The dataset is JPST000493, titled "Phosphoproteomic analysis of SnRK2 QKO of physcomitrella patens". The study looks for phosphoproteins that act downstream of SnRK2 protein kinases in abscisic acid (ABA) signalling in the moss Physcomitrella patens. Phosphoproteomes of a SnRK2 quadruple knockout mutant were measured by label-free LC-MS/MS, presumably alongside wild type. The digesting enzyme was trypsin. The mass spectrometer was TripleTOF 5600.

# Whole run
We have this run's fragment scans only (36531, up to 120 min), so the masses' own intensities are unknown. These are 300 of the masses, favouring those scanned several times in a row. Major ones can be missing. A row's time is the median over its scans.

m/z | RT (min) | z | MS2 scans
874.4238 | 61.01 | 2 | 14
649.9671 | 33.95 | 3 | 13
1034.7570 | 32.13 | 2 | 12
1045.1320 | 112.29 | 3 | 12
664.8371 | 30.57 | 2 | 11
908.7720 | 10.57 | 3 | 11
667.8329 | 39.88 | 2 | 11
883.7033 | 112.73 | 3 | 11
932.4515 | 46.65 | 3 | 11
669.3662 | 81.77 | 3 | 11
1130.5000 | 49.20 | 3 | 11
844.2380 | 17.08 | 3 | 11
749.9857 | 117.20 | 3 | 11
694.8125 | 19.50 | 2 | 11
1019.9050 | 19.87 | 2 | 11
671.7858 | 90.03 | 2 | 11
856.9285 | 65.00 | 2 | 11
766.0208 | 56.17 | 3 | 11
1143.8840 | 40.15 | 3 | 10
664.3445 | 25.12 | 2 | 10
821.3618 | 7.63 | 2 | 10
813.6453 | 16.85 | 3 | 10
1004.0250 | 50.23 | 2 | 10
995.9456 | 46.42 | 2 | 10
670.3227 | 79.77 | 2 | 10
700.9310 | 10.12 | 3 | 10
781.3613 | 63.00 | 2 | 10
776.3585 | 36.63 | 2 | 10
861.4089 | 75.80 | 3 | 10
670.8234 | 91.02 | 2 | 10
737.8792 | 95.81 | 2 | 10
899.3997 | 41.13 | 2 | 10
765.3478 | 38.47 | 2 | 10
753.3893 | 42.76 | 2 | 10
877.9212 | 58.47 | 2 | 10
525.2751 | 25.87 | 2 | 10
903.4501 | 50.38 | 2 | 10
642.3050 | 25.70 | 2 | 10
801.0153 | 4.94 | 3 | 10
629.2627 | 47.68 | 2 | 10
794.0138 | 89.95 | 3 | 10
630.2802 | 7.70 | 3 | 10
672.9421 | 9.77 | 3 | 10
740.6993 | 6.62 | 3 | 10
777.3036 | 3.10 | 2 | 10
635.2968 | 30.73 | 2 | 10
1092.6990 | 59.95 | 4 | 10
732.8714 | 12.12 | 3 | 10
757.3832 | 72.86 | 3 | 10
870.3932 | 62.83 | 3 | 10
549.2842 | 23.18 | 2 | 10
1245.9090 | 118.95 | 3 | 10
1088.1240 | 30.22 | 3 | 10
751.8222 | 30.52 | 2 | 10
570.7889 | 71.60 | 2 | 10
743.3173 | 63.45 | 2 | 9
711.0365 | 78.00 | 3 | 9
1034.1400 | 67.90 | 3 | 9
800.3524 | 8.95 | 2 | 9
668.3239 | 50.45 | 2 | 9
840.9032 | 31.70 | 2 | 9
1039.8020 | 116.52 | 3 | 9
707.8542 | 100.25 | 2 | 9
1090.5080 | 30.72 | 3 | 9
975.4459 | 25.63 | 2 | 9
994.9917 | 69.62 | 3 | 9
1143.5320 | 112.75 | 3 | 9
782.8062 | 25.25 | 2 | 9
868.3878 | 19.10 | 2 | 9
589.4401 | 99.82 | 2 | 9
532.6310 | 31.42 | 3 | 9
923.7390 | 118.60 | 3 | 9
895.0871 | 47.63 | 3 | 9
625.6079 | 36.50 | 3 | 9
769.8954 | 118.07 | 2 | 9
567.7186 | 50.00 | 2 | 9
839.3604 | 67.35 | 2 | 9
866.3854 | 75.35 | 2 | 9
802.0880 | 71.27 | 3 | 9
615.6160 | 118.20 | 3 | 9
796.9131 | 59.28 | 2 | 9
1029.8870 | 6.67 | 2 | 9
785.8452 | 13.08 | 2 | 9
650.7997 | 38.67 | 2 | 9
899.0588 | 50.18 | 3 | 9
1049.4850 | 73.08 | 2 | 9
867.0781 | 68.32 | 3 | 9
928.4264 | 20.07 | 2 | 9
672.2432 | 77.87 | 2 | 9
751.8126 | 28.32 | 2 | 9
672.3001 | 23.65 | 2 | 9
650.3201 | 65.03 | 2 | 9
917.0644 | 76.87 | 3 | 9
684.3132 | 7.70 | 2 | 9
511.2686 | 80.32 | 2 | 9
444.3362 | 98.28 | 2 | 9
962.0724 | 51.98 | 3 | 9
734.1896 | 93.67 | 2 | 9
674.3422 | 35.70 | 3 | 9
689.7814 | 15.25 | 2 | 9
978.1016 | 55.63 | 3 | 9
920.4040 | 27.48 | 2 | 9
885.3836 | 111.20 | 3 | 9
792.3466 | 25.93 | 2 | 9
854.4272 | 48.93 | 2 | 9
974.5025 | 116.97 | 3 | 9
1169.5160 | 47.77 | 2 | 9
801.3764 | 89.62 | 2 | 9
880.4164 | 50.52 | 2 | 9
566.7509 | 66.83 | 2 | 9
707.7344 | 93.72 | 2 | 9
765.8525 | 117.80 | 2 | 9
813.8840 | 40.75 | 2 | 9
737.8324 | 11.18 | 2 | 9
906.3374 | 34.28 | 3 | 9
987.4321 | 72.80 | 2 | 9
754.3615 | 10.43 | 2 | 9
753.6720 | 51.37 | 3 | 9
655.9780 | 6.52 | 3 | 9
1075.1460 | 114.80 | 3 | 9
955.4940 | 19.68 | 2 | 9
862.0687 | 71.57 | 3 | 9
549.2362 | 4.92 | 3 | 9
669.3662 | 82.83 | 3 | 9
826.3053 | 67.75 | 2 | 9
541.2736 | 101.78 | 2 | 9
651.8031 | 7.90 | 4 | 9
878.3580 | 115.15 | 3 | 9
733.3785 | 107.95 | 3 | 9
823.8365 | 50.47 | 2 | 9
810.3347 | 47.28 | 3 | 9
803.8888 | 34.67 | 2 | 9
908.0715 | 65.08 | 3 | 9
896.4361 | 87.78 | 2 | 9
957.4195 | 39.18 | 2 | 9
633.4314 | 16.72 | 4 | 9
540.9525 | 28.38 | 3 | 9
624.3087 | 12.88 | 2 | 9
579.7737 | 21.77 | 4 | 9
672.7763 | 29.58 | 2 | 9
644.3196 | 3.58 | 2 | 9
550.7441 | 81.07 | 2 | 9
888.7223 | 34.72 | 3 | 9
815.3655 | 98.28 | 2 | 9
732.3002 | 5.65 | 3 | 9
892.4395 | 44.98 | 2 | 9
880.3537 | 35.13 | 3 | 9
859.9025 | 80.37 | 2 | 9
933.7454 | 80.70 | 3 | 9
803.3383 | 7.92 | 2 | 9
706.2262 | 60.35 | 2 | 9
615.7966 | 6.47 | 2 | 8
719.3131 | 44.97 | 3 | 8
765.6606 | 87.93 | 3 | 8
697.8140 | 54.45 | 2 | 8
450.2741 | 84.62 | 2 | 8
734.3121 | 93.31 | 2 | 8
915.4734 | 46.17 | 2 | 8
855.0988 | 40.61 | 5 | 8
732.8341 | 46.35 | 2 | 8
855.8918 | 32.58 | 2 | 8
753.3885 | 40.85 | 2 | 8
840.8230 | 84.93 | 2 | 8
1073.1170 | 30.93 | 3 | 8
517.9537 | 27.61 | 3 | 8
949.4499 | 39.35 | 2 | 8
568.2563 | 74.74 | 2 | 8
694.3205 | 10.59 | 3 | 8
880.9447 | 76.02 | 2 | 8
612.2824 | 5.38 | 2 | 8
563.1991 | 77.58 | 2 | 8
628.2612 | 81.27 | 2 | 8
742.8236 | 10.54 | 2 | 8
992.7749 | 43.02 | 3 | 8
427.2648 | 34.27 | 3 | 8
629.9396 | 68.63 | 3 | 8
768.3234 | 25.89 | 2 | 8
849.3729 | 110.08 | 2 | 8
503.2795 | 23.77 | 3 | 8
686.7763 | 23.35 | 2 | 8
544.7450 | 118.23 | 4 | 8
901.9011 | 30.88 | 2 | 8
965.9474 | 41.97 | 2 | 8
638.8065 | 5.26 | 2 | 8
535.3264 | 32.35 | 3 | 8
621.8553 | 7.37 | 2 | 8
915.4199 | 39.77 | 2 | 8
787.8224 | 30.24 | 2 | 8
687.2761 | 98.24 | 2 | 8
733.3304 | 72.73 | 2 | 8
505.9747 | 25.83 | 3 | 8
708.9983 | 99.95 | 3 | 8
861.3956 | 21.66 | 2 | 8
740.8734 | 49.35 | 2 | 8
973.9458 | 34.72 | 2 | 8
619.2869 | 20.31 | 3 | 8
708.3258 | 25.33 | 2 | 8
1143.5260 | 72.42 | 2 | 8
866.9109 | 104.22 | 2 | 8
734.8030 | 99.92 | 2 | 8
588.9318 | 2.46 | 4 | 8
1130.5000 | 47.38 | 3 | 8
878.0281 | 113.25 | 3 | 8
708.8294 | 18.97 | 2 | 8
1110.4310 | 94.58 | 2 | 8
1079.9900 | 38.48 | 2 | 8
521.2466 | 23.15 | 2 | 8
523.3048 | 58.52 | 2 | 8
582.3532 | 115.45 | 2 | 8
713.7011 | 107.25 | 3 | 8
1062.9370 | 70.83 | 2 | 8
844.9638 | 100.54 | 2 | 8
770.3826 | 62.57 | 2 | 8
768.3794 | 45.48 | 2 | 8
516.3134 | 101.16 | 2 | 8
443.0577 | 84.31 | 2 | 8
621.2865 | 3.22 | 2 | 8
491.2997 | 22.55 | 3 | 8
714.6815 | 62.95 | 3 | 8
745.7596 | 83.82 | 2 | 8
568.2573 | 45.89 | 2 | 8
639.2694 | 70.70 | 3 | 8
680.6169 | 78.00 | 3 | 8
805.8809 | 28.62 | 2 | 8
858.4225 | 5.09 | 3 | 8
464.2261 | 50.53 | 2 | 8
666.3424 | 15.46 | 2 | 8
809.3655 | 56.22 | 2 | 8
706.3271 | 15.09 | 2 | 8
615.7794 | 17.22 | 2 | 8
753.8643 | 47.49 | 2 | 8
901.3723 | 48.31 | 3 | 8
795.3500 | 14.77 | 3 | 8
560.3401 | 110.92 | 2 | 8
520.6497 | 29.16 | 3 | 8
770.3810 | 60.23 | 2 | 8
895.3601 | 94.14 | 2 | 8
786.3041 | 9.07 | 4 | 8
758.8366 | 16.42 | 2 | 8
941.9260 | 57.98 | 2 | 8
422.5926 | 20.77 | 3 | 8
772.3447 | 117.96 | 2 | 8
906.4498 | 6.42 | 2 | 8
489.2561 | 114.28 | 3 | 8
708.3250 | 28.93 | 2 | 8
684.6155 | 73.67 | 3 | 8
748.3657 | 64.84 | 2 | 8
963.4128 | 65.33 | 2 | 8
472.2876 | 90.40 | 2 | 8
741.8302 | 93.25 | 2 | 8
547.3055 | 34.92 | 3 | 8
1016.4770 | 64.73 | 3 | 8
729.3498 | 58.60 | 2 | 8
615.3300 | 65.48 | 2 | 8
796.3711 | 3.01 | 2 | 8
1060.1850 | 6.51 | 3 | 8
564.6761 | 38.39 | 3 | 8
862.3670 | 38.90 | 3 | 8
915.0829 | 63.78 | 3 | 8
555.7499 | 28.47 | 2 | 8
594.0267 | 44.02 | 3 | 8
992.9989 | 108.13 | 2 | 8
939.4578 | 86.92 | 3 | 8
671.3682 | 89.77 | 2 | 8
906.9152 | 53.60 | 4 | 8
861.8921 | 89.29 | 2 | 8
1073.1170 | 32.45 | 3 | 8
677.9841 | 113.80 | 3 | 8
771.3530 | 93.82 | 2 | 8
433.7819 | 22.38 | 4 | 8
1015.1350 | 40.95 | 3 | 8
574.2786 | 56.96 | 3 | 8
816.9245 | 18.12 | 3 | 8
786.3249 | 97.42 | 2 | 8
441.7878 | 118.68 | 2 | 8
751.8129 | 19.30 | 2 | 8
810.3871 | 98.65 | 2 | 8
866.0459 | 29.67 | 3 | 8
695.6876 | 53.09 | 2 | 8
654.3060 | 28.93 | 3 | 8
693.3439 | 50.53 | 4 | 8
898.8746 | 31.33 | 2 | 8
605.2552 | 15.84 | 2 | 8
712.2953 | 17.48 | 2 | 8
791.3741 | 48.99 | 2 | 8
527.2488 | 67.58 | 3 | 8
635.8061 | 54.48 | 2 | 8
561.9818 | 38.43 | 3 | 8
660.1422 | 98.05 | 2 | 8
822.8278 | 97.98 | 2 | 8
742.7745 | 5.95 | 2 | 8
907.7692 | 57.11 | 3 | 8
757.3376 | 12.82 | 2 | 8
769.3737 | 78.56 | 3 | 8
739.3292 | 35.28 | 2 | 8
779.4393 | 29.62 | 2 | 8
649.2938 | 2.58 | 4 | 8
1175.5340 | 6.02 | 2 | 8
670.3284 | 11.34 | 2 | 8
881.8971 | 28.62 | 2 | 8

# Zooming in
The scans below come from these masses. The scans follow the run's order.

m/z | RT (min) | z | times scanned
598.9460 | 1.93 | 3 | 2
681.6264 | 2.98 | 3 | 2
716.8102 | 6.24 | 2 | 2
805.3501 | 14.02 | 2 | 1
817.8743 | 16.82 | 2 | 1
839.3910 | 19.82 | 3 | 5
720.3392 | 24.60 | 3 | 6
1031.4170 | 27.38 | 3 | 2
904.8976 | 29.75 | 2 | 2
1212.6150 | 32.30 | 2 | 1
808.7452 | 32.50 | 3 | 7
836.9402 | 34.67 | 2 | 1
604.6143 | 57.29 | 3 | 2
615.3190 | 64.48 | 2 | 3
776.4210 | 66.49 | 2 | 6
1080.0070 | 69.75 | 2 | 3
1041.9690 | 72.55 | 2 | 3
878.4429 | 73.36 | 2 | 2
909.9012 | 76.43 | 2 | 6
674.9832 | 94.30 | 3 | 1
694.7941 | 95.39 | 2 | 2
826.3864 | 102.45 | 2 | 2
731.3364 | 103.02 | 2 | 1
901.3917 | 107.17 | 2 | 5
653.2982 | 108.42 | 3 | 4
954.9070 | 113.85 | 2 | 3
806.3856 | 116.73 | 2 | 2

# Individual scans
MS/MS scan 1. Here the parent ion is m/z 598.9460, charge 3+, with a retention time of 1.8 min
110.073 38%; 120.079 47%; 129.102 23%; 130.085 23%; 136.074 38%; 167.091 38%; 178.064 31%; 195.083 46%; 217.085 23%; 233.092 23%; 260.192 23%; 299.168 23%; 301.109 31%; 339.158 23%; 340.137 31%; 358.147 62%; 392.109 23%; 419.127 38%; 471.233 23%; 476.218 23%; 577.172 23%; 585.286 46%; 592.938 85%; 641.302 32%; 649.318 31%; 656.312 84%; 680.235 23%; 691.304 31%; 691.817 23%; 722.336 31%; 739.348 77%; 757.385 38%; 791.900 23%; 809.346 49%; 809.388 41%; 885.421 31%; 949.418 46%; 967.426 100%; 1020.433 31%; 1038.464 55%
Call: GHYLNATAGTC[+57.0215]EEMIK
Conf.: 50%
Runners-up: GHYLNATAGTC[+57.0215]EEMLK - 50%
The I/L forms fit the peaks equally well.
Identified fragments for the leading candidate: y(2) 260.192 | y(5) 649.318 | y(6) 809.346 | y(8) 967.426 | y(9) 1038.464 | b(3) 358.147 | b(4) 471.233 | b(5) 585.286 | b(6) 656.312 | b(9) 885.421 | y(1)-H2O 129.102 | y(1)-NH3 130.085 | y(8)-H2O 949.418 | y(9)-H2O 1020.433 | b(3)-H2O 340.137 | b(7)-H2O 739.348 | a(2) 167.091 | precursor-H2O 3+ 592.938 | internal LNA 299.168 | Imm-H 110.073 | Imm-Y 136.074

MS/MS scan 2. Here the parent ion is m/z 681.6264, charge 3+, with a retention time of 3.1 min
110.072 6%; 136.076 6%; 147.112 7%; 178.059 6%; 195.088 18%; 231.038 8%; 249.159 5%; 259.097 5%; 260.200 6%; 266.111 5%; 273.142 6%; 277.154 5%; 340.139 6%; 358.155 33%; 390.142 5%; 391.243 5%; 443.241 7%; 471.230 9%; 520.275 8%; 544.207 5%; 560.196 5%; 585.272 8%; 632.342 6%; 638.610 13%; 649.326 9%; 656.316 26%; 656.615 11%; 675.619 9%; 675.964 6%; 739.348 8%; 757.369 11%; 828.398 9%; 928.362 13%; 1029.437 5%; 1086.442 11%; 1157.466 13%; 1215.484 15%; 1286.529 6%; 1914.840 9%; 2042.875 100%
Call: GHYLNATAGTC[+305.0682]EEMIK
Conf.: 45%
Runners-up: GHYLNATAGTC[+305.0682]EEMLK - 45%
The I/L forms fit the peaks equally well.
Identified fragments for the leading candidate: y(1) 147.112 | y(2) 260.200 | y(3) 391.243 | y(4) 520.275 | y(5) 649.326 | y(8) 1215.484 | y(9) 1286.529 | b(2) 195.088 | b(3) 358.155 | b(4) 471.230 | b(5) 585.272 | b(6) 656.316 | b(7) 757.369 | b(8) 828.398 | b(3)-H2O 340.139 | b(7)-H2O 739.348 | a(4) 443.241 | precursor-H2O 3+ 675.619 | precursor 2042.875 | internal YL-CO 249.159 | internal YL 277.154 | Imm-H 110.072 | Imm-Y 136.076

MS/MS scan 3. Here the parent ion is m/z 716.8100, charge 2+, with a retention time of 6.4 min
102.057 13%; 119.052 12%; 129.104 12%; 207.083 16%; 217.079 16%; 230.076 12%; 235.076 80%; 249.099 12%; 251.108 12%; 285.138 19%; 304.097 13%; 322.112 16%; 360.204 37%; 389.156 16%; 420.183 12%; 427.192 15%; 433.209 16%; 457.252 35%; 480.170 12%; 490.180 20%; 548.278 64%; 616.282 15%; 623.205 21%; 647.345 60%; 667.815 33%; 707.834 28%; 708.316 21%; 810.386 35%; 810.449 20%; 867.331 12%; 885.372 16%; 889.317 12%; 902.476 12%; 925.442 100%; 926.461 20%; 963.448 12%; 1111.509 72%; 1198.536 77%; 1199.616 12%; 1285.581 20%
Call: M[+15.9949]SSWDYVSTGQR
Conf.: 99%
Identified fragments: y(3) 360.204 | y(5) 548.278 | y(6) 647.345 | y(8) 925.442 | y(9) 1111.509 | y(10) 1198.536 | y(11) 1285.581 | b(2) 235.076 | b(3) 322.112 | b(5) 623.205 | b(3)-H2O 304.097 | b(4)-H2O 490.180 | b(7)-H2O 867.331 | a(2) 207.083

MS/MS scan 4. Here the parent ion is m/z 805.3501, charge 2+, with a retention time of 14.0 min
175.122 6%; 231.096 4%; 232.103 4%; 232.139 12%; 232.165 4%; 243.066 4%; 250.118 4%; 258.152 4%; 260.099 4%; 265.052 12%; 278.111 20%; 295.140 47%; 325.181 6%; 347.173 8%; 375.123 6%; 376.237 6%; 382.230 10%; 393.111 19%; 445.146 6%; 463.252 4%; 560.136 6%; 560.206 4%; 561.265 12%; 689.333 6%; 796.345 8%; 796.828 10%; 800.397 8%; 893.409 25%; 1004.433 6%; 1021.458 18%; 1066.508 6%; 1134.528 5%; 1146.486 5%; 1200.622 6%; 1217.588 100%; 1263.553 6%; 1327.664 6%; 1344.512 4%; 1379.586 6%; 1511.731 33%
Call: S[+79.9663]PQPVQGFQDVDGR
Conf.: 99%
Identified fragments: y(2) 232.139 | y(3) 347.173 | y(5) 561.265 | y(6) 689.333 | y(8) 893.409 | y(9) 1021.458 | y(11) 1217.588 | b(3) 393.111 | b(11) 1263.553 | y(9)-NH3 1004.433 | y(12)-H2O 1327.664 | b(3)-H3PO4 295.140 | b(10)-H3PO4 1066.508 | precursor-H2O 2+ 796.345 | precursor-NH3 2+ 796.828

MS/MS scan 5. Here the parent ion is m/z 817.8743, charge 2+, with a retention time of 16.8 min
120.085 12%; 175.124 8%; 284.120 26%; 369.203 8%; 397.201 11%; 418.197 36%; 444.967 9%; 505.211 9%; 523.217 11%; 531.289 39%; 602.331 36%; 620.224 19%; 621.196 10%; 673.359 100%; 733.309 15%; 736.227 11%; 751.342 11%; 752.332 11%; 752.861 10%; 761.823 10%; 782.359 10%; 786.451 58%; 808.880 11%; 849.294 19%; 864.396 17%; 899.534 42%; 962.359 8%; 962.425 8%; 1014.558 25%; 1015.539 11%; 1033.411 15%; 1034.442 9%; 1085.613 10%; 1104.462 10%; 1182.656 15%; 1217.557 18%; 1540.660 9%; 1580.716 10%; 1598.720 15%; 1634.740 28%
Call: [-17.0265]-QSSS[+79.9663]PADLLAAINER
Conf.: 80%
Runners-up: [-17.0265]-QSS[+79.9663]SPADLLAAINER - 10%; [-17.0265]-QS[+79.9663]SSPADLLAAINER - 5%
The doubt is over which residue is modified.
Identified fragments for the leading candidate: y(3) 418.197 | y(4) 531.289 | y(5) 602.331 | y(6) 673.359 | y(7) 786.451 | y(8) 899.534 | y(9) 1014.558 | y(10) 1085.613 | y(11) 1182.656 | b(6) 621.196 | b(7) 736.227 | b(8) 849.294 | b(10) 1033.411 | b(11) 1104.462 | b(12) 1217.557 | b(6)-H3PO4 523.217 | b(9)-H3PO4 864.396 | precursor-H2O 2+ 808.880 | precursor 1634.740

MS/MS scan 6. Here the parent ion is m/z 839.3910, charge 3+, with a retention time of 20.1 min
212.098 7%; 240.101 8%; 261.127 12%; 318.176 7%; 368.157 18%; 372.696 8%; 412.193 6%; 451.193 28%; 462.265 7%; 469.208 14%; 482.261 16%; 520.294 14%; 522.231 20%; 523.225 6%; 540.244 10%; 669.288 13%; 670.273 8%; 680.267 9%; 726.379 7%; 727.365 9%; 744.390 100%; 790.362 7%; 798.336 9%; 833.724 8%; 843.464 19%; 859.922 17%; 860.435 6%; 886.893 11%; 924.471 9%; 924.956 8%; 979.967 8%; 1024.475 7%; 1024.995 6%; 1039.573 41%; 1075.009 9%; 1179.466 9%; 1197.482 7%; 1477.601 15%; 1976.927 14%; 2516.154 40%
Call: [-17.0265]-QQQTAEEGKTS[+79.9663]PEPVVPSIENGK
Conf.: 80%
Runners-up: [-17.0265]-QQQTAEEGKT[+79.9663]SPEPVVPSIENGK - 10%
The doubt is over which residue is modified.
Identified fragments for the leading candidate: y(3) 318.176 | y(7) 744.390 | y(7) 2+ 372.696 | y(8) 843.464 | y(10) 1039.573 | y(10) 2+ 520.294 | y(16) 2+ 859.922 | y(18) 1976.927 | y(19) 2+ 1024.475 | y(20) 2+ 1075.009 | b(2) 240.101 | b(3) 368.157 | b(4) 469.208 | b(5) 540.244 | b(6) 669.288 | b(7) 798.336 | b(13) 1477.601 | b(16) 2+ 886.893 | y(7)-H2O 726.379 | y(7)-NH3 727.365 | y(18)-H2O 2+ 979.967 | b(4)-H2O 451.193 | b(5)-H2O 522.231 | b(5)-NH3 523.225 | precursor-NH3 3+ 833.724 | precursor 2516.154

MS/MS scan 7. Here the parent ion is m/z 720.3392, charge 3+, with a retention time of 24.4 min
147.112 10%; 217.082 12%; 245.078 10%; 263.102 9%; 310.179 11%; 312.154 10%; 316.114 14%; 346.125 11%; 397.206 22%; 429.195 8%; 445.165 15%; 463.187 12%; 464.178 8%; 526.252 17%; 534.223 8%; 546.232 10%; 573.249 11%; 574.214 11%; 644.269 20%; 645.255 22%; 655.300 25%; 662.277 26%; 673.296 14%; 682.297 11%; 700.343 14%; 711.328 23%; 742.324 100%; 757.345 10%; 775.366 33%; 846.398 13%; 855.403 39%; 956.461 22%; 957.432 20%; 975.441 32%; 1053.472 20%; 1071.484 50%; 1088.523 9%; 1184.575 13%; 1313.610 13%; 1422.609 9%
Call: QAFDEAIAELDTLSEESYK
Conf.: 99%
Identified fragments: y(1) 147.112 | y(2) 310.179 | y(3) 397.206 | y(4) 526.252 | y(5) 655.300 | y(6) 742.324 | y(7) 855.403 | y(8) 956.461 | y(9) 1071.484 | y(10) 1184.575 | y(11) 1313.610 | b(6) 662.277 | b(7) 775.366 | b(8) 846.398 | b(9) 975.441 | b(10) 1088.523 | y(9)-H2O 1053.472 | b(4)-NH3 445.165 | b(5)-NH3 574.214 | b(6)-H2O 644.269 | b(6)-NH3 645.255 | b(7)-H2O 757.345 | b(9)-H2O 957.432 | internal DT 217.082 | internal DE 245.078 | internal FD 263.102 | internal DEA 316.114 | internal SEE 346.125 | internal DEAI 429.195

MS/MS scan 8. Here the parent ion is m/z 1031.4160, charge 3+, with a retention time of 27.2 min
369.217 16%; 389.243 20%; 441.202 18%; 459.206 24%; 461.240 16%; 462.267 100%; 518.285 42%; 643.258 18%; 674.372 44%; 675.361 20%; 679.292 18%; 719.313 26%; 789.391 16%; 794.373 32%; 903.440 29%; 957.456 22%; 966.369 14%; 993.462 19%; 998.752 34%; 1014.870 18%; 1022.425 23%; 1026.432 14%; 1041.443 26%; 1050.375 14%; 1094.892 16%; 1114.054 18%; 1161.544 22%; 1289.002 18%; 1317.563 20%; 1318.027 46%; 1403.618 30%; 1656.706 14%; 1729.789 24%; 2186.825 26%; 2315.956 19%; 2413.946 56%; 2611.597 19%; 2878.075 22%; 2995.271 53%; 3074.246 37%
Call: LTDEGYGGLSAGHS[+79.9663]DM[+15.9949]EDEENDGVELEK
Conf.: 85%
Identified fragments: y(3) 389.243 | y(4) 518.285 | y(6) 674.372 | y(7) 789.391 | y(8) 903.440 | y(10) 1161.544 | y(17) 2+ 1014.870 | y(18) 2+ 1050.375 | y(19) 2186.825 | y(22) 2413.946 | y(23) 2+ 1289.002 | y(26) 2878.075 | b(4) 459.206 | b(6) 679.292 | b(10) 993.462 | b(18) 2+ 966.369 | y(22)-H3PO4 2315.956 | b(4)-H2O 441.202 | precursor-H3PO4 3+ 998.752

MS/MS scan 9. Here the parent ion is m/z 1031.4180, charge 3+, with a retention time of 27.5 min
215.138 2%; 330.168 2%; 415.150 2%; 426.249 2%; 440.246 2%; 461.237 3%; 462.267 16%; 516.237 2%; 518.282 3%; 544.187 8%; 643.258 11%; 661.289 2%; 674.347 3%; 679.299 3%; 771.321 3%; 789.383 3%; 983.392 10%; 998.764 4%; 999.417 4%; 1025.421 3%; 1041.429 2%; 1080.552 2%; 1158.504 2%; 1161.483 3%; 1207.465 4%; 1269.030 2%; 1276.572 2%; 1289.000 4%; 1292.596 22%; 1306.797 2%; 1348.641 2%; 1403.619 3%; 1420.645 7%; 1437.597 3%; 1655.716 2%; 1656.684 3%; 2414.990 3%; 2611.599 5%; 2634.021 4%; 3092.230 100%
Call: LTDEGYGGLSAGHS[+79.9663]DM[+15.9949]EDEENDGVELEK
Conf.: 50%
Runners-up: LTDEGYGGLS[+79.9663]AGHSDM[+15.9949]EDEENDGVELEK - 40%
The doubt is over which residue is modified.
Identified fragments for the leading candidate: y(4) 518.282 | y(11) 1276.572 | y(22) 2+ 1207.465 | y(23) 2+ 1289.000 | y(24) 2634.021 | b(2) 215.138 | b(3) 330.168 | b(5) 516.237 | b(6) 679.299 | y(22)-H3PO4 2+ 1158.504 | b(6)-H2O 661.289 | precursor-H3PO4 3+ 998.764 | precursor-H2O 3+ 1025.421 | precursor 3092.230

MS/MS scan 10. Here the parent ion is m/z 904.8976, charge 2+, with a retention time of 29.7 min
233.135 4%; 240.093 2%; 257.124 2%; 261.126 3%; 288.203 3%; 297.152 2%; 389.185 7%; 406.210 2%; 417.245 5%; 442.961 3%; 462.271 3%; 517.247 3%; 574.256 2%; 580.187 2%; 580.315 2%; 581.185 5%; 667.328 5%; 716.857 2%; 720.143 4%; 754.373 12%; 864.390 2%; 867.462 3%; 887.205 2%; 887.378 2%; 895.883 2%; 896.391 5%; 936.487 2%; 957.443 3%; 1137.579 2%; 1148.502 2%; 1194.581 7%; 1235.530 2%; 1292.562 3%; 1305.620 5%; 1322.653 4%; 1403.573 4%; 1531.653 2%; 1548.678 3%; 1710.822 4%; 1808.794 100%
Call: M[+15.9949]LQQGSNS[+79.9663]LSSYELR
Conf.: 98%
Identified fragments: y(2) 288.203 | y(3) 417.245 | y(4) 580.315 | y(5) 667.328 | y(6) 754.373 | y(7) 867.462 | y(9) 1148.502 | y(10) 1235.530 | y(11) 1292.562 | y(13) 1548.678 | b(2) 261.126 | b(3) 389.185 | b(4) 517.247 | b(5) 574.256 | y(8)-H3PO4 936.487 | y(11)-H3PO4 1194.581 | y(12)-H3PO4 1322.653 | y(12)-NH3 1403.573 | y(13)-NH3 1531.653 | b(9)-H3PO4 957.443 | a(2) 233.135 | precursor-H2O 2+ 895.883 | precursor-NH3 2+ 896.391 | precursor 1808.794

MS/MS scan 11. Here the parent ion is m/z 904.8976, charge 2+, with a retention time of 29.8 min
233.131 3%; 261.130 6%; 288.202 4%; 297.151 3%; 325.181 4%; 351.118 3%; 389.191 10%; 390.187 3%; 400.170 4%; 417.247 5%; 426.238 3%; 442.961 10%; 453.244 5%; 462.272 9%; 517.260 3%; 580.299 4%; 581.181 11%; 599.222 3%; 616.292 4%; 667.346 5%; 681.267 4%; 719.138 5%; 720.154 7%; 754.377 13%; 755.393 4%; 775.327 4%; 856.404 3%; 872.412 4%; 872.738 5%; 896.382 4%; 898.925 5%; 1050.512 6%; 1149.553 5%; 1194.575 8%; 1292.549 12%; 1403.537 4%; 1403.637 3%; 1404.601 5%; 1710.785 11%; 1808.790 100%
Same precursor as scan 10 and at about the same time. Recurring here: that scan's b(2), b(3), y(2), y(3), y(6) and y(11).
Call: M[+15.9949]LQQGSNS[+79.9663]LSSYELR
Conf.: 85%
Runners-up: M[+15.9949]LQQGS[+79.9663]NSLSSYELR - 10%
The doubt is over which residue is modified.
Identified fragments for the leading candidate: y(2) 288.202 | y(3) 417.247 | y(4) 580.299 | y(5) 667.346 | y(6) 754.377 | y(11) 1292.549 | b(2) 261.130 | b(3) 389.191 | b(7) 775.327 | y(9)-H3PO4 1050.512 | y(11)-H3PO4 1194.575 | b(4)-CH4SO 453.244 | a(2) 233.131 | precursor-NH3 2+ 896.382 | precursor 1808.790

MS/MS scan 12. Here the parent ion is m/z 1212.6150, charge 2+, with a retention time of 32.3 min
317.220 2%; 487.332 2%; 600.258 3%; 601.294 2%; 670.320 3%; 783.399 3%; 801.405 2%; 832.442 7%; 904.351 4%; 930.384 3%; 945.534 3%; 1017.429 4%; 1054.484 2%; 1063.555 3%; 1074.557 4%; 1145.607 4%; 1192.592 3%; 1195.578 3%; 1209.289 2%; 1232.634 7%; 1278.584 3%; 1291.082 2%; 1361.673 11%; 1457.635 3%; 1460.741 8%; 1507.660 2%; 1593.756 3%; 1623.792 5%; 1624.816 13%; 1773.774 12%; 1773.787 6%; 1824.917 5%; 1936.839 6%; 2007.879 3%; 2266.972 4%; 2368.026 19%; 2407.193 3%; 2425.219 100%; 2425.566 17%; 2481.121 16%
Call: VIC[+57.0215]DISIYVESAEIDTEGLVAK
Conf.: 99%
Identified fragments: y(3) 317.220 | y(5) 487.332 | y(8) 832.442 | y(9) 945.534 | y(10) 1074.557 | y(11) 1145.607 | y(12) 1232.634 | y(13) 1361.673 | y(14) 1460.741 | y(15) 1623.792 | b(5) 601.294 | b(7) 801.405 | b(9) 1063.555 | b(10) 1192.592 | b(6)-H2O 670.320 | b(7)-H2O 783.399

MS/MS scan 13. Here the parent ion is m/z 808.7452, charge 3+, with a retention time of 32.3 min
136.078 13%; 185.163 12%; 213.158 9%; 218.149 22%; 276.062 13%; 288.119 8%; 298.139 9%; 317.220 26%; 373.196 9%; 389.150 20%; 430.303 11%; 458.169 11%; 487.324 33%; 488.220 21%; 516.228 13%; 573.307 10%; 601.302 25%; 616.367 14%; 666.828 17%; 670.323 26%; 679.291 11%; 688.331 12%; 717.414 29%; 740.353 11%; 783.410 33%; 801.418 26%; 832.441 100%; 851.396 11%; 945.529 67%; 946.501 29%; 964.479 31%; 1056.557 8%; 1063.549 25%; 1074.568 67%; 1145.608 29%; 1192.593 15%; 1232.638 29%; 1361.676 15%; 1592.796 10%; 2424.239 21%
The same neutral mass as scan 12, in a different charge state and at about the same time. The peaks in common include scan 12's y(3), y(5), y(8), y(9), y(10), y(11), y(12) and y(13).
Call: VIC[+57.0215]DISIYVESAEIDTEGLVAK
Conf.: 99%
Identified fragments: y(2) 218.149 | y(3) 317.220 | y(4) 430.303 | y(5) 487.324 | y(6) 616.367 | y(7) 717.414 | y(8) 832.441 | y(9) 945.529 | y(10) 1074.568 | y(11) 1145.608 | y(11) 2+ 573.307 | y(12) 1232.638 | y(13) 1361.676 | b(2) 213.158 | b(4) 488.220 | b(5) 601.302 | b(6) 688.331 | b(7) 801.418 | b(8) 964.479 | b(9) 1063.549 | b(10) 1192.593 | b(14) 1592.796 | y(10)-H2O 1056.557 | b(6)-H2O 670.323 | b(7)-H2O 783.410 | a(2) 185.163 | internal ESA 288.119 | internal IC[+57.0215]D 389.150 | Imm-Y 136.078

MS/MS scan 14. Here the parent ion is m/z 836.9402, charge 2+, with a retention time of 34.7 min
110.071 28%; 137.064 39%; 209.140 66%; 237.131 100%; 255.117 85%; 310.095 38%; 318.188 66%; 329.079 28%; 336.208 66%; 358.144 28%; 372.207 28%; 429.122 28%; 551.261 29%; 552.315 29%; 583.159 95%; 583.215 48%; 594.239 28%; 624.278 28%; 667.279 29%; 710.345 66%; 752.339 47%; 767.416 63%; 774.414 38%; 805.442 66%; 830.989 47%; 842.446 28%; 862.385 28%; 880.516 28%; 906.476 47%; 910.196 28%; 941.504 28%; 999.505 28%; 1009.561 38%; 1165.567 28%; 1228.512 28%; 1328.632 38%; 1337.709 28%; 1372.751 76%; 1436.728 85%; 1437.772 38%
Call: HVVFGQVIEGM[+15.9949]DVVK
Conf.: 90%
Identified fragments: y(8) 906.476 | y(12) 1337.709 | y(13) 1436.728 | b(2) 237.131 | b(3) 336.208 | b(7) 767.416 | b(8) 880.516 | b(9) 1009.561 | b(12) 1328.632 | y(13)-CH4SO 1372.751 | b(3)-H2O 318.188 | a(2) 209.140 | Imm-H 110.071

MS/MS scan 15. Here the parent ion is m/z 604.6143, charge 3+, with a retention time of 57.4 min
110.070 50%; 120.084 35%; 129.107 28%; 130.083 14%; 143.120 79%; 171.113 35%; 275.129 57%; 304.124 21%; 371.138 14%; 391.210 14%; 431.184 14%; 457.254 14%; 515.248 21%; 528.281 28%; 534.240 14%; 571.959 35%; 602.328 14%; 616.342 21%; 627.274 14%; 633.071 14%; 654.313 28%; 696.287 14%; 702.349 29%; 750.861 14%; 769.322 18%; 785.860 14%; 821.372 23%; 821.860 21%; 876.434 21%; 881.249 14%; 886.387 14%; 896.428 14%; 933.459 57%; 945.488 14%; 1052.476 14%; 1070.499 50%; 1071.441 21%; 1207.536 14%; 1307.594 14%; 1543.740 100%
Call: GIAS[+79.9663]PVHHGGGFSSFFK
Conf.: 90%
Identified fragments: y(4) 528.281 | y(8) 876.434 | y(9) 933.459 | y(10) 1070.499 | y(13) 2+ 702.349 | y(14) 2+ 785.860 | y(15) 2+ 821.372 | b(2) 171.113 | y(10)-H2O 1052.476 | y(15)-H3PO4 1543.740 | b(8)-H3PO4 2+ 391.210 | b(8)-H2O 2+ 431.184 | a(2) 143.120 | precursor-H3PO4 3+ 571.959 | internal HH 275.129 | Imm-H 110.070 | Imm-F 120.084

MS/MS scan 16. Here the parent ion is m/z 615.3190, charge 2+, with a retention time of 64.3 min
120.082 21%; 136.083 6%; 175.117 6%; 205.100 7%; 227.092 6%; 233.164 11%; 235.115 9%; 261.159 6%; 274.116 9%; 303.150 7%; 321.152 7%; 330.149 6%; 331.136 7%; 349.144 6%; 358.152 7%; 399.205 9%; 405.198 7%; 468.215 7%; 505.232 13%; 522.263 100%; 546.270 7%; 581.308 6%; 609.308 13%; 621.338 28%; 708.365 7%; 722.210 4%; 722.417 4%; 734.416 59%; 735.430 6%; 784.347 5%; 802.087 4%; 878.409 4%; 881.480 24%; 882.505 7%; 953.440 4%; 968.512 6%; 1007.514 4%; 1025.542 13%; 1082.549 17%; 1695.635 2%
Call: FGGSFLVPSYR
Conf.: 99%
Identified fragments: y(1) 175.117 | y(4) 522.263 | y(5) 621.338 | y(6) 734.416 | y(7) 881.480 | y(8) 968.512 | y(9) 1025.542 | y(10) 1082.549 | b(2) 205.100 | b(4) 349.144 | b(6) 609.308 | b(7) 708.365 | y(2)-NH3 321.152 | y(4)-NH3 505.232 | y(9)-H2O 1007.514 | b(4)-H2O 331.136 | a(6) 581.308 | internal FL-CO 233.164 | internal FL 261.159 | Imm-F 120.082

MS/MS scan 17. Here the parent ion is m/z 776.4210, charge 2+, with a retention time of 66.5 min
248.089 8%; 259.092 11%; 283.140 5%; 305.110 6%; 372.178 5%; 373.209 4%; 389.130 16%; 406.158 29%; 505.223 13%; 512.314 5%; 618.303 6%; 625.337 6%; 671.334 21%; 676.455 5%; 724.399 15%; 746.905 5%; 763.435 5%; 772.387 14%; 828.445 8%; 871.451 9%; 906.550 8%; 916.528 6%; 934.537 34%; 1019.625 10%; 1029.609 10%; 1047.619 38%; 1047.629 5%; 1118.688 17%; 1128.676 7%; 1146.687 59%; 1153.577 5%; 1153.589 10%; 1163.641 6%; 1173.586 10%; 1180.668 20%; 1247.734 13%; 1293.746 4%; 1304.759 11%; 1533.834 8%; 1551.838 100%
Call: EEIPRVPIIVTGND
Conf.: 99%
Identified fragments: y(2) 248.089 | y(3) 305.110 | y(4) 406.158 | y(5) 505.223 | y(6) 618.303 | y(8) 828.445 | y(11) 1180.668 | y(12) 1293.746 | b(2) 259.092 | b(3) 372.178 | b(5) 625.337 | b(6) 724.399 | b(8) 934.537 | b(9) 1047.619 | b(10) 1146.687 | b(11) 1247.734 | b(12) 1304.759 | y(4)-NH3 389.130 | y(11)-NH3 1163.641 | b(8)-H2O 916.528 | b(9)-H2O 1029.609 | b(10)-H2O 1128.676 | a(9) 1019.625 | a(10) 1118.688 | precursor 1551.838 | internal PRVPII 676.455

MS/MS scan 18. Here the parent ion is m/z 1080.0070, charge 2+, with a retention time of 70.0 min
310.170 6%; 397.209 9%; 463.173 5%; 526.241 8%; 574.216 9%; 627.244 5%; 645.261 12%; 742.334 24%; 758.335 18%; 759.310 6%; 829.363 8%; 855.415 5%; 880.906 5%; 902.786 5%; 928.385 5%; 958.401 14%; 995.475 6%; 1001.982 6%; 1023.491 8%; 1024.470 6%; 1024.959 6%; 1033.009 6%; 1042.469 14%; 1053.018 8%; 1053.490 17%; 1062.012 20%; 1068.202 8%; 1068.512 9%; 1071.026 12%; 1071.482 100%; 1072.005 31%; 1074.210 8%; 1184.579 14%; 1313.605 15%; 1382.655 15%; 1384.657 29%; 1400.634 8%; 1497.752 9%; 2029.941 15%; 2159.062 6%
Same neutral mass as scan 7, in a different charge state, but 46 min later. Recurring here: that scan's y(2), y(3), y(4), y(6), y(7), y(9), y(10) and y(11).
Call: QAFDEAIAELDTLSEESYK
Conf.: 99%
Identified fragments: y(2) 310.170 | y(3) 397.209 | y(4) 526.241 | y(6) 742.334 | y(7) 855.415 | y(9) 1071.482 | y(10) 1184.579 | y(11) 1313.605 | y(12) 1384.657 | y(13) 1497.752 | y(9)-H2O 1053.490 | b(5)-NH3 574.216 | b(6)-NH3 645.261 | b(7)-NH3 758.335 | b(8)-NH3 829.363 | b(9)-NH3 958.401 | b(13)-NH3 1400.634

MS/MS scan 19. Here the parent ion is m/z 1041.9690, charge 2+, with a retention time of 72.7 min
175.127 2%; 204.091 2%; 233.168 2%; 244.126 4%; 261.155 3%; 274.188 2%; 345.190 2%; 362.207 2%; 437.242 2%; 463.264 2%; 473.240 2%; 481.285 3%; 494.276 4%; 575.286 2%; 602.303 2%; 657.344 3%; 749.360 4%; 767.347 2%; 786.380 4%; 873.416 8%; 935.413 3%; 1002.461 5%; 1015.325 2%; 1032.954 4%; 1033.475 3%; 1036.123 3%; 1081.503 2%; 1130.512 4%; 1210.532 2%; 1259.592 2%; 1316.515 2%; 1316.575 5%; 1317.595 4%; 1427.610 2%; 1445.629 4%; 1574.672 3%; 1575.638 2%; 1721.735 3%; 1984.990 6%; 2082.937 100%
Call: LFTFEEGEQESEYGYVR
Conf.: 99%
Identified fragments: y(2) 274.188 | y(3) 437.242 | y(4) 494.276 | y(5) 657.344 | y(6) 786.380 | y(7) 873.416 | y(8) 1002.461 | y(9) 1130.512 | y(11) 1316.575 | y(12) 1445.629 | y(13) 1574.672 | y(14) 1721.735 | b(2) 261.155 | b(3) 362.207 | b(6) 767.347 | b(9) 1081.503 | b(10) 1210.532 | y(12)-H2O 1427.610 | b(6)-H2O 749.360 | b(8)-H2O 935.413 | a(2) 233.168 | precursor-H2O 2+ 1032.954 | precursor-NH3 2+ 1033.475 | precursor 2082.937

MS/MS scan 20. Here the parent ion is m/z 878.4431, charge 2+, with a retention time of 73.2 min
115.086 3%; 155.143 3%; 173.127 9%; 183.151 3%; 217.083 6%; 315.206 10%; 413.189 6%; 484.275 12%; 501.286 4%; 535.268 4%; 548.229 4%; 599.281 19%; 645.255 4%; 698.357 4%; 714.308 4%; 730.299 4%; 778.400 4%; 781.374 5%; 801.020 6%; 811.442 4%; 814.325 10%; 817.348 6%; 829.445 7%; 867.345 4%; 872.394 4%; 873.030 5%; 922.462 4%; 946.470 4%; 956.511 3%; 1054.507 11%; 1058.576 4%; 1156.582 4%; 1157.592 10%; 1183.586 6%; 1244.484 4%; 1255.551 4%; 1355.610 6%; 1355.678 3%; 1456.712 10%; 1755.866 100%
Call: TVVTTAEDQIVSVVS[+79.9663]K
Conf.: 90%
Identified fragments: y(3) 413.189 | y(5) 599.281 | y(6) 698.357 | y(7) 811.442 | y(9) 1054.507 | y(10) 1183.586 | y(12) 1355.678 | y(13) 1456.712 | y(14) 2+ 778.400 | b(11) 1157.592 | y(3)-H3PO4 315.206 | y(8)-NH3 922.462 | b(5)-H2O 484.275 | a(2) 173.127 | precursor-H3PO4 2+ 829.445

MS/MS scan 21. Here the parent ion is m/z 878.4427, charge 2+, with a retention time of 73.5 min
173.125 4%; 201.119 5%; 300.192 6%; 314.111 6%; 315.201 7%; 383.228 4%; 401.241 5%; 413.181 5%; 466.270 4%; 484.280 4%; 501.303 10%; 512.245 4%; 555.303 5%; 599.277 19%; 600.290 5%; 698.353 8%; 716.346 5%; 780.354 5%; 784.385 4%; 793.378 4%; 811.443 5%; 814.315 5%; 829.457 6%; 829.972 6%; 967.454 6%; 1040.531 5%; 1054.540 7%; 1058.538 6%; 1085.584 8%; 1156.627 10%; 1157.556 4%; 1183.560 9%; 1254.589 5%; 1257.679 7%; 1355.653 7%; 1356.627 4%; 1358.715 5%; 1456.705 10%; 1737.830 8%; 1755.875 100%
The same precursor as scan 20 and at about the same time. The peaks in common include scan 20's y(3), y(5), y(6), y(7), y(10), y(12) and y(13).
Call: TVVTTAEDQIVSVVS[+79.9663]K
Conf.: 99%
Identified fragments: y(2) 314.111 | y(3) 413.181 | y(4) 512.245 | y(5) 599.277 | y(6) 698.353 | y(7) 811.443 | y(10) 1183.560 | y(11) 1254.589 | y(12) 1355.653 | y(13) 1456.705 | b(3) 300.192 | b(4) 401.241 | b(10) 1058.538 | y(3)-H3PO4 315.201 | y(5)-H3PO4 501.303 | y(10)-H3PO4 1085.584 | y(11)-H3PO4 1156.627 | y(12)-H3PO4 1257.679 | y(13)-H3PO4 1358.715 | b(4)-H2O 383.228 | b(5)-H2O 484.280 | b(6)-H2O 555.303 | b(10)-H2O 1040.531 | a(2) 173.125 | precursor-H3PO4 2+ 829.457 | precursor 1755.875

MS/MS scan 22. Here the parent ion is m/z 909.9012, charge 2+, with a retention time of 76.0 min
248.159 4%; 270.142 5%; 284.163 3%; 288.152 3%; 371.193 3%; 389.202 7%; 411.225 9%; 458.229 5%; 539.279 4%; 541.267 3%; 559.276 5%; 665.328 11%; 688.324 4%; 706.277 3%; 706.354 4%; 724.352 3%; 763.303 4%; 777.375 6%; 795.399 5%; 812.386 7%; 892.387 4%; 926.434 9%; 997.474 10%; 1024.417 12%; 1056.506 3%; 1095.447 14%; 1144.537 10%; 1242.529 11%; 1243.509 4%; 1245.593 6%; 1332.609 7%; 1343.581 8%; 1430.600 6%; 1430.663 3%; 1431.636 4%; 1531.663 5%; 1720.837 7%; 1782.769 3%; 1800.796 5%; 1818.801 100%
Call: SSLTSTFANFGS[+79.9663]GAYTK
Conf.: 99%
Identified fragments: y(2) 248.159 | y(3) 411.225 | y(5) 539.279 | y(6) 706.277 | y(7) 763.303 | y(9) 1024.417 | y(10) 1095.447 | y(11) 1242.529 | y(12) 1343.581 | y(13) 1430.600 | y(14) 1531.663 | b(3) 288.152 | b(4) 389.202 | b(7) 724.352 | b(8) 795.399 | b(10) 1056.506 | y(7)-H3PO4 665.328 | y(8)-H3PO4 812.386 | y(9)-H3PO4 926.434 | y(10)-H3PO4 997.474 | y(11)-H3PO4 1144.537 | y(12)-H3PO4 1245.593 | y(13)-H3PO4 1332.609 | b(3)-H2O 270.142 | b(4)-H2O 371.193 | b(5)-H2O 458.229 | b(6)-H2O 559.276 | b(7)-H2O 706.354 | b(8)-H2O 777.375 | b(9)-NH3 892.387 | precursor 1818.801

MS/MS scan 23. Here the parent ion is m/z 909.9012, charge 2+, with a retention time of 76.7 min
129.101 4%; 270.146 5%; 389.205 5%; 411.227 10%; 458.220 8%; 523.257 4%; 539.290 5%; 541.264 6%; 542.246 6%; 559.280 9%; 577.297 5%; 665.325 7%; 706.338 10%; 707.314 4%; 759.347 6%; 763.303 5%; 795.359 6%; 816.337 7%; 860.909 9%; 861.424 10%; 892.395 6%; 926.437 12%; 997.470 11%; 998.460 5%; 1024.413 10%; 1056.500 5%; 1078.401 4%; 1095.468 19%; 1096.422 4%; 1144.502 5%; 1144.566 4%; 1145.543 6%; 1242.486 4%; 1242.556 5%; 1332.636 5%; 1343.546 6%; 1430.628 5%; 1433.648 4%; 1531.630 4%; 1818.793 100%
Same precursor as scan 22. Shared peaks include that scan's b(4), b(10), y(3), y(5), y(7), y(9), y(10) and y(14).
Call: SSLTSTFANFGS[+79.9663]GAYTK
Conf.: 70%
Runners-up: SSLTSTFANFGSGAYT[+79.9663]K - 30%
The doubt is over which residue is modified.
Identified fragments for the leading candidate: y(3) 411.227 | y(5) 539.290 | y(7) 763.303 | y(9) 1024.413 | y(10) 1095.468 | y(12) 1343.546 | y(14) 1531.630 | b(4) 389.205 | b(10) 1056.500 | y(1)-H2O 129.101 | y(7)-H3PO4 665.325 | y(9)-H3PO4 926.437 | y(10)-H3PO4 997.470 | y(13)-H3PO4 1332.636 | y(14)-H3PO4 1433.648 | b(3)-H2O 270.146 | b(5)-H2O 458.220 | b(6)-H2O 559.280 | b(7)-H2O 706.338 | b(9)-NH3 892.395 | precursor-H3PO4 2+ 860.909 | precursor 1818.793

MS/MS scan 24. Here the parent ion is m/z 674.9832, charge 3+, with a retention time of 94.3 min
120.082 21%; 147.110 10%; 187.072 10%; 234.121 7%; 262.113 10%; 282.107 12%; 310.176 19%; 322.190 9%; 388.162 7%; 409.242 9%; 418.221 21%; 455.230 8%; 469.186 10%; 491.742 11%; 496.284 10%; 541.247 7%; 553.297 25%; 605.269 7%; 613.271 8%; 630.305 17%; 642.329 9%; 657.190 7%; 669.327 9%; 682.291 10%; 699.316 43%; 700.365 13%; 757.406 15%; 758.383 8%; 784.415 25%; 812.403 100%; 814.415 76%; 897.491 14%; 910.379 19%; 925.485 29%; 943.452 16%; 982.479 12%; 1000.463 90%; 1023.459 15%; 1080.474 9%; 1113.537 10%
Call: NFRPDS[+79.9663]LLGEGGFGSVYK
Conf.: 99%
Identified fragments: y(2) 310.176 | y(3) 409.242 | y(4) 496.284 | y(5) 553.297 | y(6) 700.365 | y(8) 814.415 | y(9) 943.452 | y(10) 1000.463 | y(11) 1113.537 | b(3) 418.221 | b(5) 630.305 | b(7) 910.379 | b(8) 1023.459 | b(9) 1080.474 | b(10) 2+ 605.269 | y(10)-H2O 982.479 | y(10)-H2O 2+ 491.742 | b(5)-NH3 613.271 | b(6)-H3PO4 699.316 | b(7)-H3PO4 812.403 | b(8)-H3PO4 925.485 | a(2) 234.121 | precursor-H3PO4 3+ 642.329 | internal GE 187.072 | Imm-F 120.082

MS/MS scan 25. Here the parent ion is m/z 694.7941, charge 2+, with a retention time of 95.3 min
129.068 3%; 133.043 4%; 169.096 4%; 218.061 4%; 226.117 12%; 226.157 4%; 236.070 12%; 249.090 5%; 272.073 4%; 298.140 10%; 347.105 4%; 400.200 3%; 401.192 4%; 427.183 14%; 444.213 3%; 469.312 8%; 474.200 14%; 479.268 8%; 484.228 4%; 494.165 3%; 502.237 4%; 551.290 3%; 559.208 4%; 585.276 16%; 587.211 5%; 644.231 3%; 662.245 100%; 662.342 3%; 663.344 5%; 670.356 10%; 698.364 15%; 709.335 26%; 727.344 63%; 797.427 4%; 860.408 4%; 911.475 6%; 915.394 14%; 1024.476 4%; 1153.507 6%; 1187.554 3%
Call: M[+15.9949]TPQPGVPAEEC[+57.0215]G
Conf.: 99%
Identified fragments: y(2) 236.070 | y(6) 662.245 | y(9) 915.394 | b(2) 249.090 | b(4) 474.200 | b(7) 727.344 | b(10) 1024.476 | y(2)-H2O 218.061 | y(3)-H2O 347.105 | y(6)-H2O 644.231 | b(7)-CH4SO 663.344 | b(7)-H2O 709.335 | internal PA 169.096 | internal PQ 226.117 | internal PAE 298.140 | internal PAEE 427.183 | internal PAEEC[+57.0215] 587.211 | Imm-C(cam) 133.043

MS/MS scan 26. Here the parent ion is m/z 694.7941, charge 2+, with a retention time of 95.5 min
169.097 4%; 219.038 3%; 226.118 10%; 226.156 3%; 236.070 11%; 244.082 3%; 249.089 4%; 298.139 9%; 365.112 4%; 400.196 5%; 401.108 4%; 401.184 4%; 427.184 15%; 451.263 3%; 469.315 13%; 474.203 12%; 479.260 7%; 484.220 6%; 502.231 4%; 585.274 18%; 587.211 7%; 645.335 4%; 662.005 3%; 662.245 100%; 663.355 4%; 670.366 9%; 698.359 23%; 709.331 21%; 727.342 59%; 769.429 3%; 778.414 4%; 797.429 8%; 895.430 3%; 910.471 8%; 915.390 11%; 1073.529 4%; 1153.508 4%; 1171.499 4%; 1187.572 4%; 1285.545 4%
Same precursor as scan 25 and at about the same time. The peaks in common include scan 25's b(2), b(4), b(7), y(2), y(6) and y(9).
Call: M[+15.9949]TPQPGVPAEEC[+57.0215]G
Conf.: 99%
Identified fragments: y(2) 236.070 | y(3) 365.112 | y(6) 662.245 | y(9) 915.390 | b(2) 249.089 | b(4) 474.203 | b(7) 727.342 | b(9) 895.430 | b(11) 1153.508 | b(7)-H2O 709.331 | internal PA 169.097 | internal PQ 226.118 | internal PAE 298.139 | internal PAEE 427.184 | internal PQPGV 479.260 | internal PAEEC[+57.0215] 587.211

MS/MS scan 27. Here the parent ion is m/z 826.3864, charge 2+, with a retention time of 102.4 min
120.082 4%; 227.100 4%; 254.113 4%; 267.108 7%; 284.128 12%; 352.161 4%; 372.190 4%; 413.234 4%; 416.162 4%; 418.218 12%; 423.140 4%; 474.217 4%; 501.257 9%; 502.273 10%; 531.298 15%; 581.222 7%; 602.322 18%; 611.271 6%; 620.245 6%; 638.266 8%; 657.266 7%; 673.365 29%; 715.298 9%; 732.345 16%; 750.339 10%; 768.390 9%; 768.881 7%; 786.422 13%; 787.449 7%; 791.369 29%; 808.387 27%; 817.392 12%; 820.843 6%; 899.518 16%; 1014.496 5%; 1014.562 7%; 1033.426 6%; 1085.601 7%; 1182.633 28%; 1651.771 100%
Call: QSSS[+79.9663]PADLLAAINER
Conf.: 75%
Runners-up: QSS[+79.9663]SPADLLAAINER - 15%; QS[+79.9663]SSPADLLAAINER - 10%
The doubt is over which residue is modified.
Identified fragments for the leading candidate: y(4) 531.298 | y(5) 602.322 | y(6) 673.365 | y(8) 899.518 | y(9) 1014.562 | y(10) 1085.601 | y(11) 1182.633 | b(10)-NH3 1033.426 | precursor-H2O 2+ 817.392 | precursor 1651.771 | internal PAD 284.128

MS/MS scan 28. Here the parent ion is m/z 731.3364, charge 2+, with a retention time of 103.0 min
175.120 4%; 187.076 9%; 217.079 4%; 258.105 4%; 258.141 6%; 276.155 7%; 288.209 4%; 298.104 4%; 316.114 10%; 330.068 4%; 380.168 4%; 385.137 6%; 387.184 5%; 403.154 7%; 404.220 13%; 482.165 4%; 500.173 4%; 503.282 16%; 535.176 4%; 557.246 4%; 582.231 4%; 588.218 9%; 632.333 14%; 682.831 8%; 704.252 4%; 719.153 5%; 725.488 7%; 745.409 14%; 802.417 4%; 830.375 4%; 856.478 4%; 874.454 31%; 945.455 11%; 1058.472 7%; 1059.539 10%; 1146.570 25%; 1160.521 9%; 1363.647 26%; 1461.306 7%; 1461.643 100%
Call: DAESNAELEVQEK
Conf.: 99%
Identified fragments: y(2) 276.155 | y(3) 404.220 | y(4) 503.282 | y(5) 632.333 | y(6) 745.409 | y(7) 874.454 | y(9) 1059.539 | y(10) 1146.570 | b(3) 316.114 | b(4) 403.154 | b(6) 588.218 | b(10) 1058.472 | y(2)-H2O 258.141 | y(3)-NH3 387.184 | b(3)-H2O 298.104 | b(4)-H2O 385.137

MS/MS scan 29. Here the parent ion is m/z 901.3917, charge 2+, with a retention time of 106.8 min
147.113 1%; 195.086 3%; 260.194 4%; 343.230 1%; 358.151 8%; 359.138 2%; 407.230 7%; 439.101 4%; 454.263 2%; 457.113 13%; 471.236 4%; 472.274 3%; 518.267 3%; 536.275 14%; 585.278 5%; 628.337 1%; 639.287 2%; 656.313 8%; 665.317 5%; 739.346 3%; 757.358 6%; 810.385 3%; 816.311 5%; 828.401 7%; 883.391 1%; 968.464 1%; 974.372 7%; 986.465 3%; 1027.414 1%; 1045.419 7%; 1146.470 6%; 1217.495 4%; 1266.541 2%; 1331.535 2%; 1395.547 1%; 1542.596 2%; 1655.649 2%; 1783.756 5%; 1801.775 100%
Call: GHYLNATAGTC[+47.9847]EEM[+15.9949]IK
Conf.: 45%
Runners-up: GHYLNATAGTC[+47.9847]EEM[+15.9949]LK - 45%
The I/L forms fit the peaks equally well.
Identified fragments for the leading candidate: y(1) 147.113 | y(2) 260.194 | y(3) 407.230 | y(4) 536.275 | y(5) 665.317 | y(6) 816.311 | y(8) 974.372 | y(9) 1045.419 | y(10) 1146.470 | y(11) 1217.495 | y(12) 1331.535 | b(2) 195.086 | b(3) 358.151 | b(4) 471.236 | b(5) 585.278 | b(6) 656.313 | b(7) 757.358 | b(8) 828.401 | b(10) 986.465 | b(13) 1395.547 | b(14) 1542.596 | b(15) 1655.649 | y(4)-CH4SO 472.274 | y(4)-H2O 518.267 | y(9)-H2O 1027.414 | b(6)-NH3 639.287 | b(7)-H2O 739.346 | b(8)-H2O 810.385 | b(10)-H2O 968.464 | precursor 1801.775

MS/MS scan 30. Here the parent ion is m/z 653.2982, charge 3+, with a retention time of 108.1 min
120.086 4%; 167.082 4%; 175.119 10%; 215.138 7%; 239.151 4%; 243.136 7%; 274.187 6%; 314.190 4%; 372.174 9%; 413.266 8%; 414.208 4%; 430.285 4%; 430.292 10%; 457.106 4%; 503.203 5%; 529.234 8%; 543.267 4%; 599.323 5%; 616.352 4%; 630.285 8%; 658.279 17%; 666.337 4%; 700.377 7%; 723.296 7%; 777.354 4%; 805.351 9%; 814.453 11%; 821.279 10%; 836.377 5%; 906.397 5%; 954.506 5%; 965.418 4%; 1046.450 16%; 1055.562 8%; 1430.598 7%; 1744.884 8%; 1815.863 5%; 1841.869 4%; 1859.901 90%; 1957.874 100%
Call: DAARDEFTAS[+79.9663]PTADVRR
Conf.: 98%
Identified fragments: y(1) 175.119 | y(3) 430.292 | y(5) 616.352 | y(7) 814.453 | b(4) 414.208 | b(5) 529.234 | b(6) 658.279 | b(7) 805.351 | b(8) 906.397 | y(2)-NH3 314.190 | y(3)-NH3 413.266 | y(5)-NH3 599.323 | y(6)-NH3 700.377 | y(9)-H3PO4 954.506 | y(10)-H3PO4 1055.562 | y(12)-H3PO4 2+ 666.337 | y(16)-H3PO4 1744.884 | b(10)-H3PO4 1046.450 | a(6) 630.285 | a(7) 777.354 | precursor 1957.874

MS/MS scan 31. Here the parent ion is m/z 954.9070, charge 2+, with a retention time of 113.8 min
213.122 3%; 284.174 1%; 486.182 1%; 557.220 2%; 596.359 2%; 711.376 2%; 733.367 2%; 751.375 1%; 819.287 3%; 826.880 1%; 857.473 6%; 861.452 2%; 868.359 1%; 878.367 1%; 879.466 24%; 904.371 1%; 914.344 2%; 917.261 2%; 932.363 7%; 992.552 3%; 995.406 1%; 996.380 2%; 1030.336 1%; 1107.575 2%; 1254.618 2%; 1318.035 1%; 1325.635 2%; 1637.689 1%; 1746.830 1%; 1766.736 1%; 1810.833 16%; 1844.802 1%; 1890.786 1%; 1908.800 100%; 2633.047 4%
Call: TGS[+79.9663]EEAM[+15.9949]DIPADQALHK
Conf.: 95%
Identified fragments: y(2) 284.174 | y(5) 596.359 | y(6) 711.376 | y(8) 879.466 | y(9) 992.552 | y(10) 1107.575 | y(11) 1254.618 | y(12) 1325.635 | y(16) 2+ 904.371 | b(8) 917.261 | b(9) 1030.336 | y(8)-H2O 861.452 | y(15)-H3PO4 2+ 826.880 | b(5)-H3PO4 486.182 | b(6)-H3PO4 557.220 | b(8)-H3PO4 819.287 | b(9)-H3PO4 932.363 | precursor 1908.800

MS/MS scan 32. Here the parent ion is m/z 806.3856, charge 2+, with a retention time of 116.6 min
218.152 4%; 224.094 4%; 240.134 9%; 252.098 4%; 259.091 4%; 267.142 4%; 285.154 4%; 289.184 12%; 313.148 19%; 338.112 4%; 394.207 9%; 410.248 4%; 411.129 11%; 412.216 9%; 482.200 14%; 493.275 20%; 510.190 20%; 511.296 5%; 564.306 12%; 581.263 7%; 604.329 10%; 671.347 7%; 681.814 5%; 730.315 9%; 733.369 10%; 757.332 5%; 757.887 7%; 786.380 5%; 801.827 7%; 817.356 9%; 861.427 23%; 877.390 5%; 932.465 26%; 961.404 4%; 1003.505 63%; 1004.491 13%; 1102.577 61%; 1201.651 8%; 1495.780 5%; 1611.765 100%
Call: ATS[+79.9663]AVVAAQESEVAAK
Conf.: 65%
Runners-up: AT[+79.9663]SAVVAAQESEVAAK - 35%
The doubt is over which residue is modified.
Identified fragments for the leading candidate: y(2) 218.152 | y(3) 289.184 | y(6) 604.329 | y(7) 733.369 | y(8) 861.427 | y(9) 932.465 | y(10) 1003.505 | y(11) 1102.577 | y(12) 1201.651 | b(4) 411.129 | b(5) 510.190 | y(14)-H3PO4 2+ 671.347 | b(4)-H3PO4 313.148 | b(5)-H3PO4 412.216 | b(6)-H3PO4 511.296 | a(5) 482.200 | precursor 1611.765 | internal S[+79.9663]AV 338.112

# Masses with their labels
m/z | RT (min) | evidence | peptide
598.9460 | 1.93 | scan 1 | GHYLNATAGTC[+57.0215]EEMIK (I or L uncertain)
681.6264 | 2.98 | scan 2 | GHYLNATAGTC[+305.0682]EEMIK (I or L uncertain)
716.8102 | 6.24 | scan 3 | M[+15.9949]SSWDYVSTGQR
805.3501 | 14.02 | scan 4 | S[+79.9663]PQPVQGFQDVDGR
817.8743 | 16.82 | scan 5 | [-17.0265]-QSSS[+79.9663]PADLLAAINER (site uncertain)
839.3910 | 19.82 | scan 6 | [-17.0265]-QQQTAEEGKTS[+79.9663]PEPVVPSIENGK (site uncertain)
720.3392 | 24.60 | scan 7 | QAFDEAIAELDTLSEESYK
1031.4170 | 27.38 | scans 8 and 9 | LTDEGYGGLSAGHS[+79.9663]DM[+15.9949]EDEENDGVELEK
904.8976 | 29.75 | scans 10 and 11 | M[+15.9949]LQQGSNS[+79.9663]LSSYELR
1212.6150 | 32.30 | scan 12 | VIC[+57.0215]DISIYVESAEIDTEGLVAK
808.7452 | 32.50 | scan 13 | VIC[+57.0215]DISIYVESAEIDTEGLVAK
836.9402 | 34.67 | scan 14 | HVVFGQVIEGM[+15.9949]DVVK
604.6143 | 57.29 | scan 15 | GIAS[+79.9663]PVHHGGGFSSFFK
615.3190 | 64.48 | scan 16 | FGGSFLVPSYR
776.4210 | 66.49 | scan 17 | EEIPRVPIIVTGND
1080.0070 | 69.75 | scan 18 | QAFDEAIAELDTLSEESYK
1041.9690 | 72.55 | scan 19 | LFTFEEGEQESEYGYVR
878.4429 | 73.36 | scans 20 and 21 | TVVTTAEDQIVSVVS[+79.9663]K
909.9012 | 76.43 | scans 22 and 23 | SSLTSTFANFGS[+79.9663]GAYTK
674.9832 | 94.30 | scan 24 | NFRPDS[+79.9663]LLGEGGFGSVYK
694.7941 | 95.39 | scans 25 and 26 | M[+15.9949]TPQPGVPAEEC[+57.0215]G
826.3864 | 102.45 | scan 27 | QSSS[+79.9663]PADLLAAINER (site uncertain)
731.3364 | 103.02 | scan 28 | DAESNAELEVQEK
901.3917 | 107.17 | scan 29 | GHYLNATAGTC[+47.9847]EEM[+15.9949]IK (I or L uncertain)
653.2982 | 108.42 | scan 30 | DAARDEFTAS[+79.9663]PTADVRR
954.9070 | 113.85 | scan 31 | TGS[+79.9663]EEAM[+15.9949]DIPADQALHK
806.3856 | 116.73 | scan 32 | ATS[+79.9663]AVVAAQESEVAAK (site uncertain)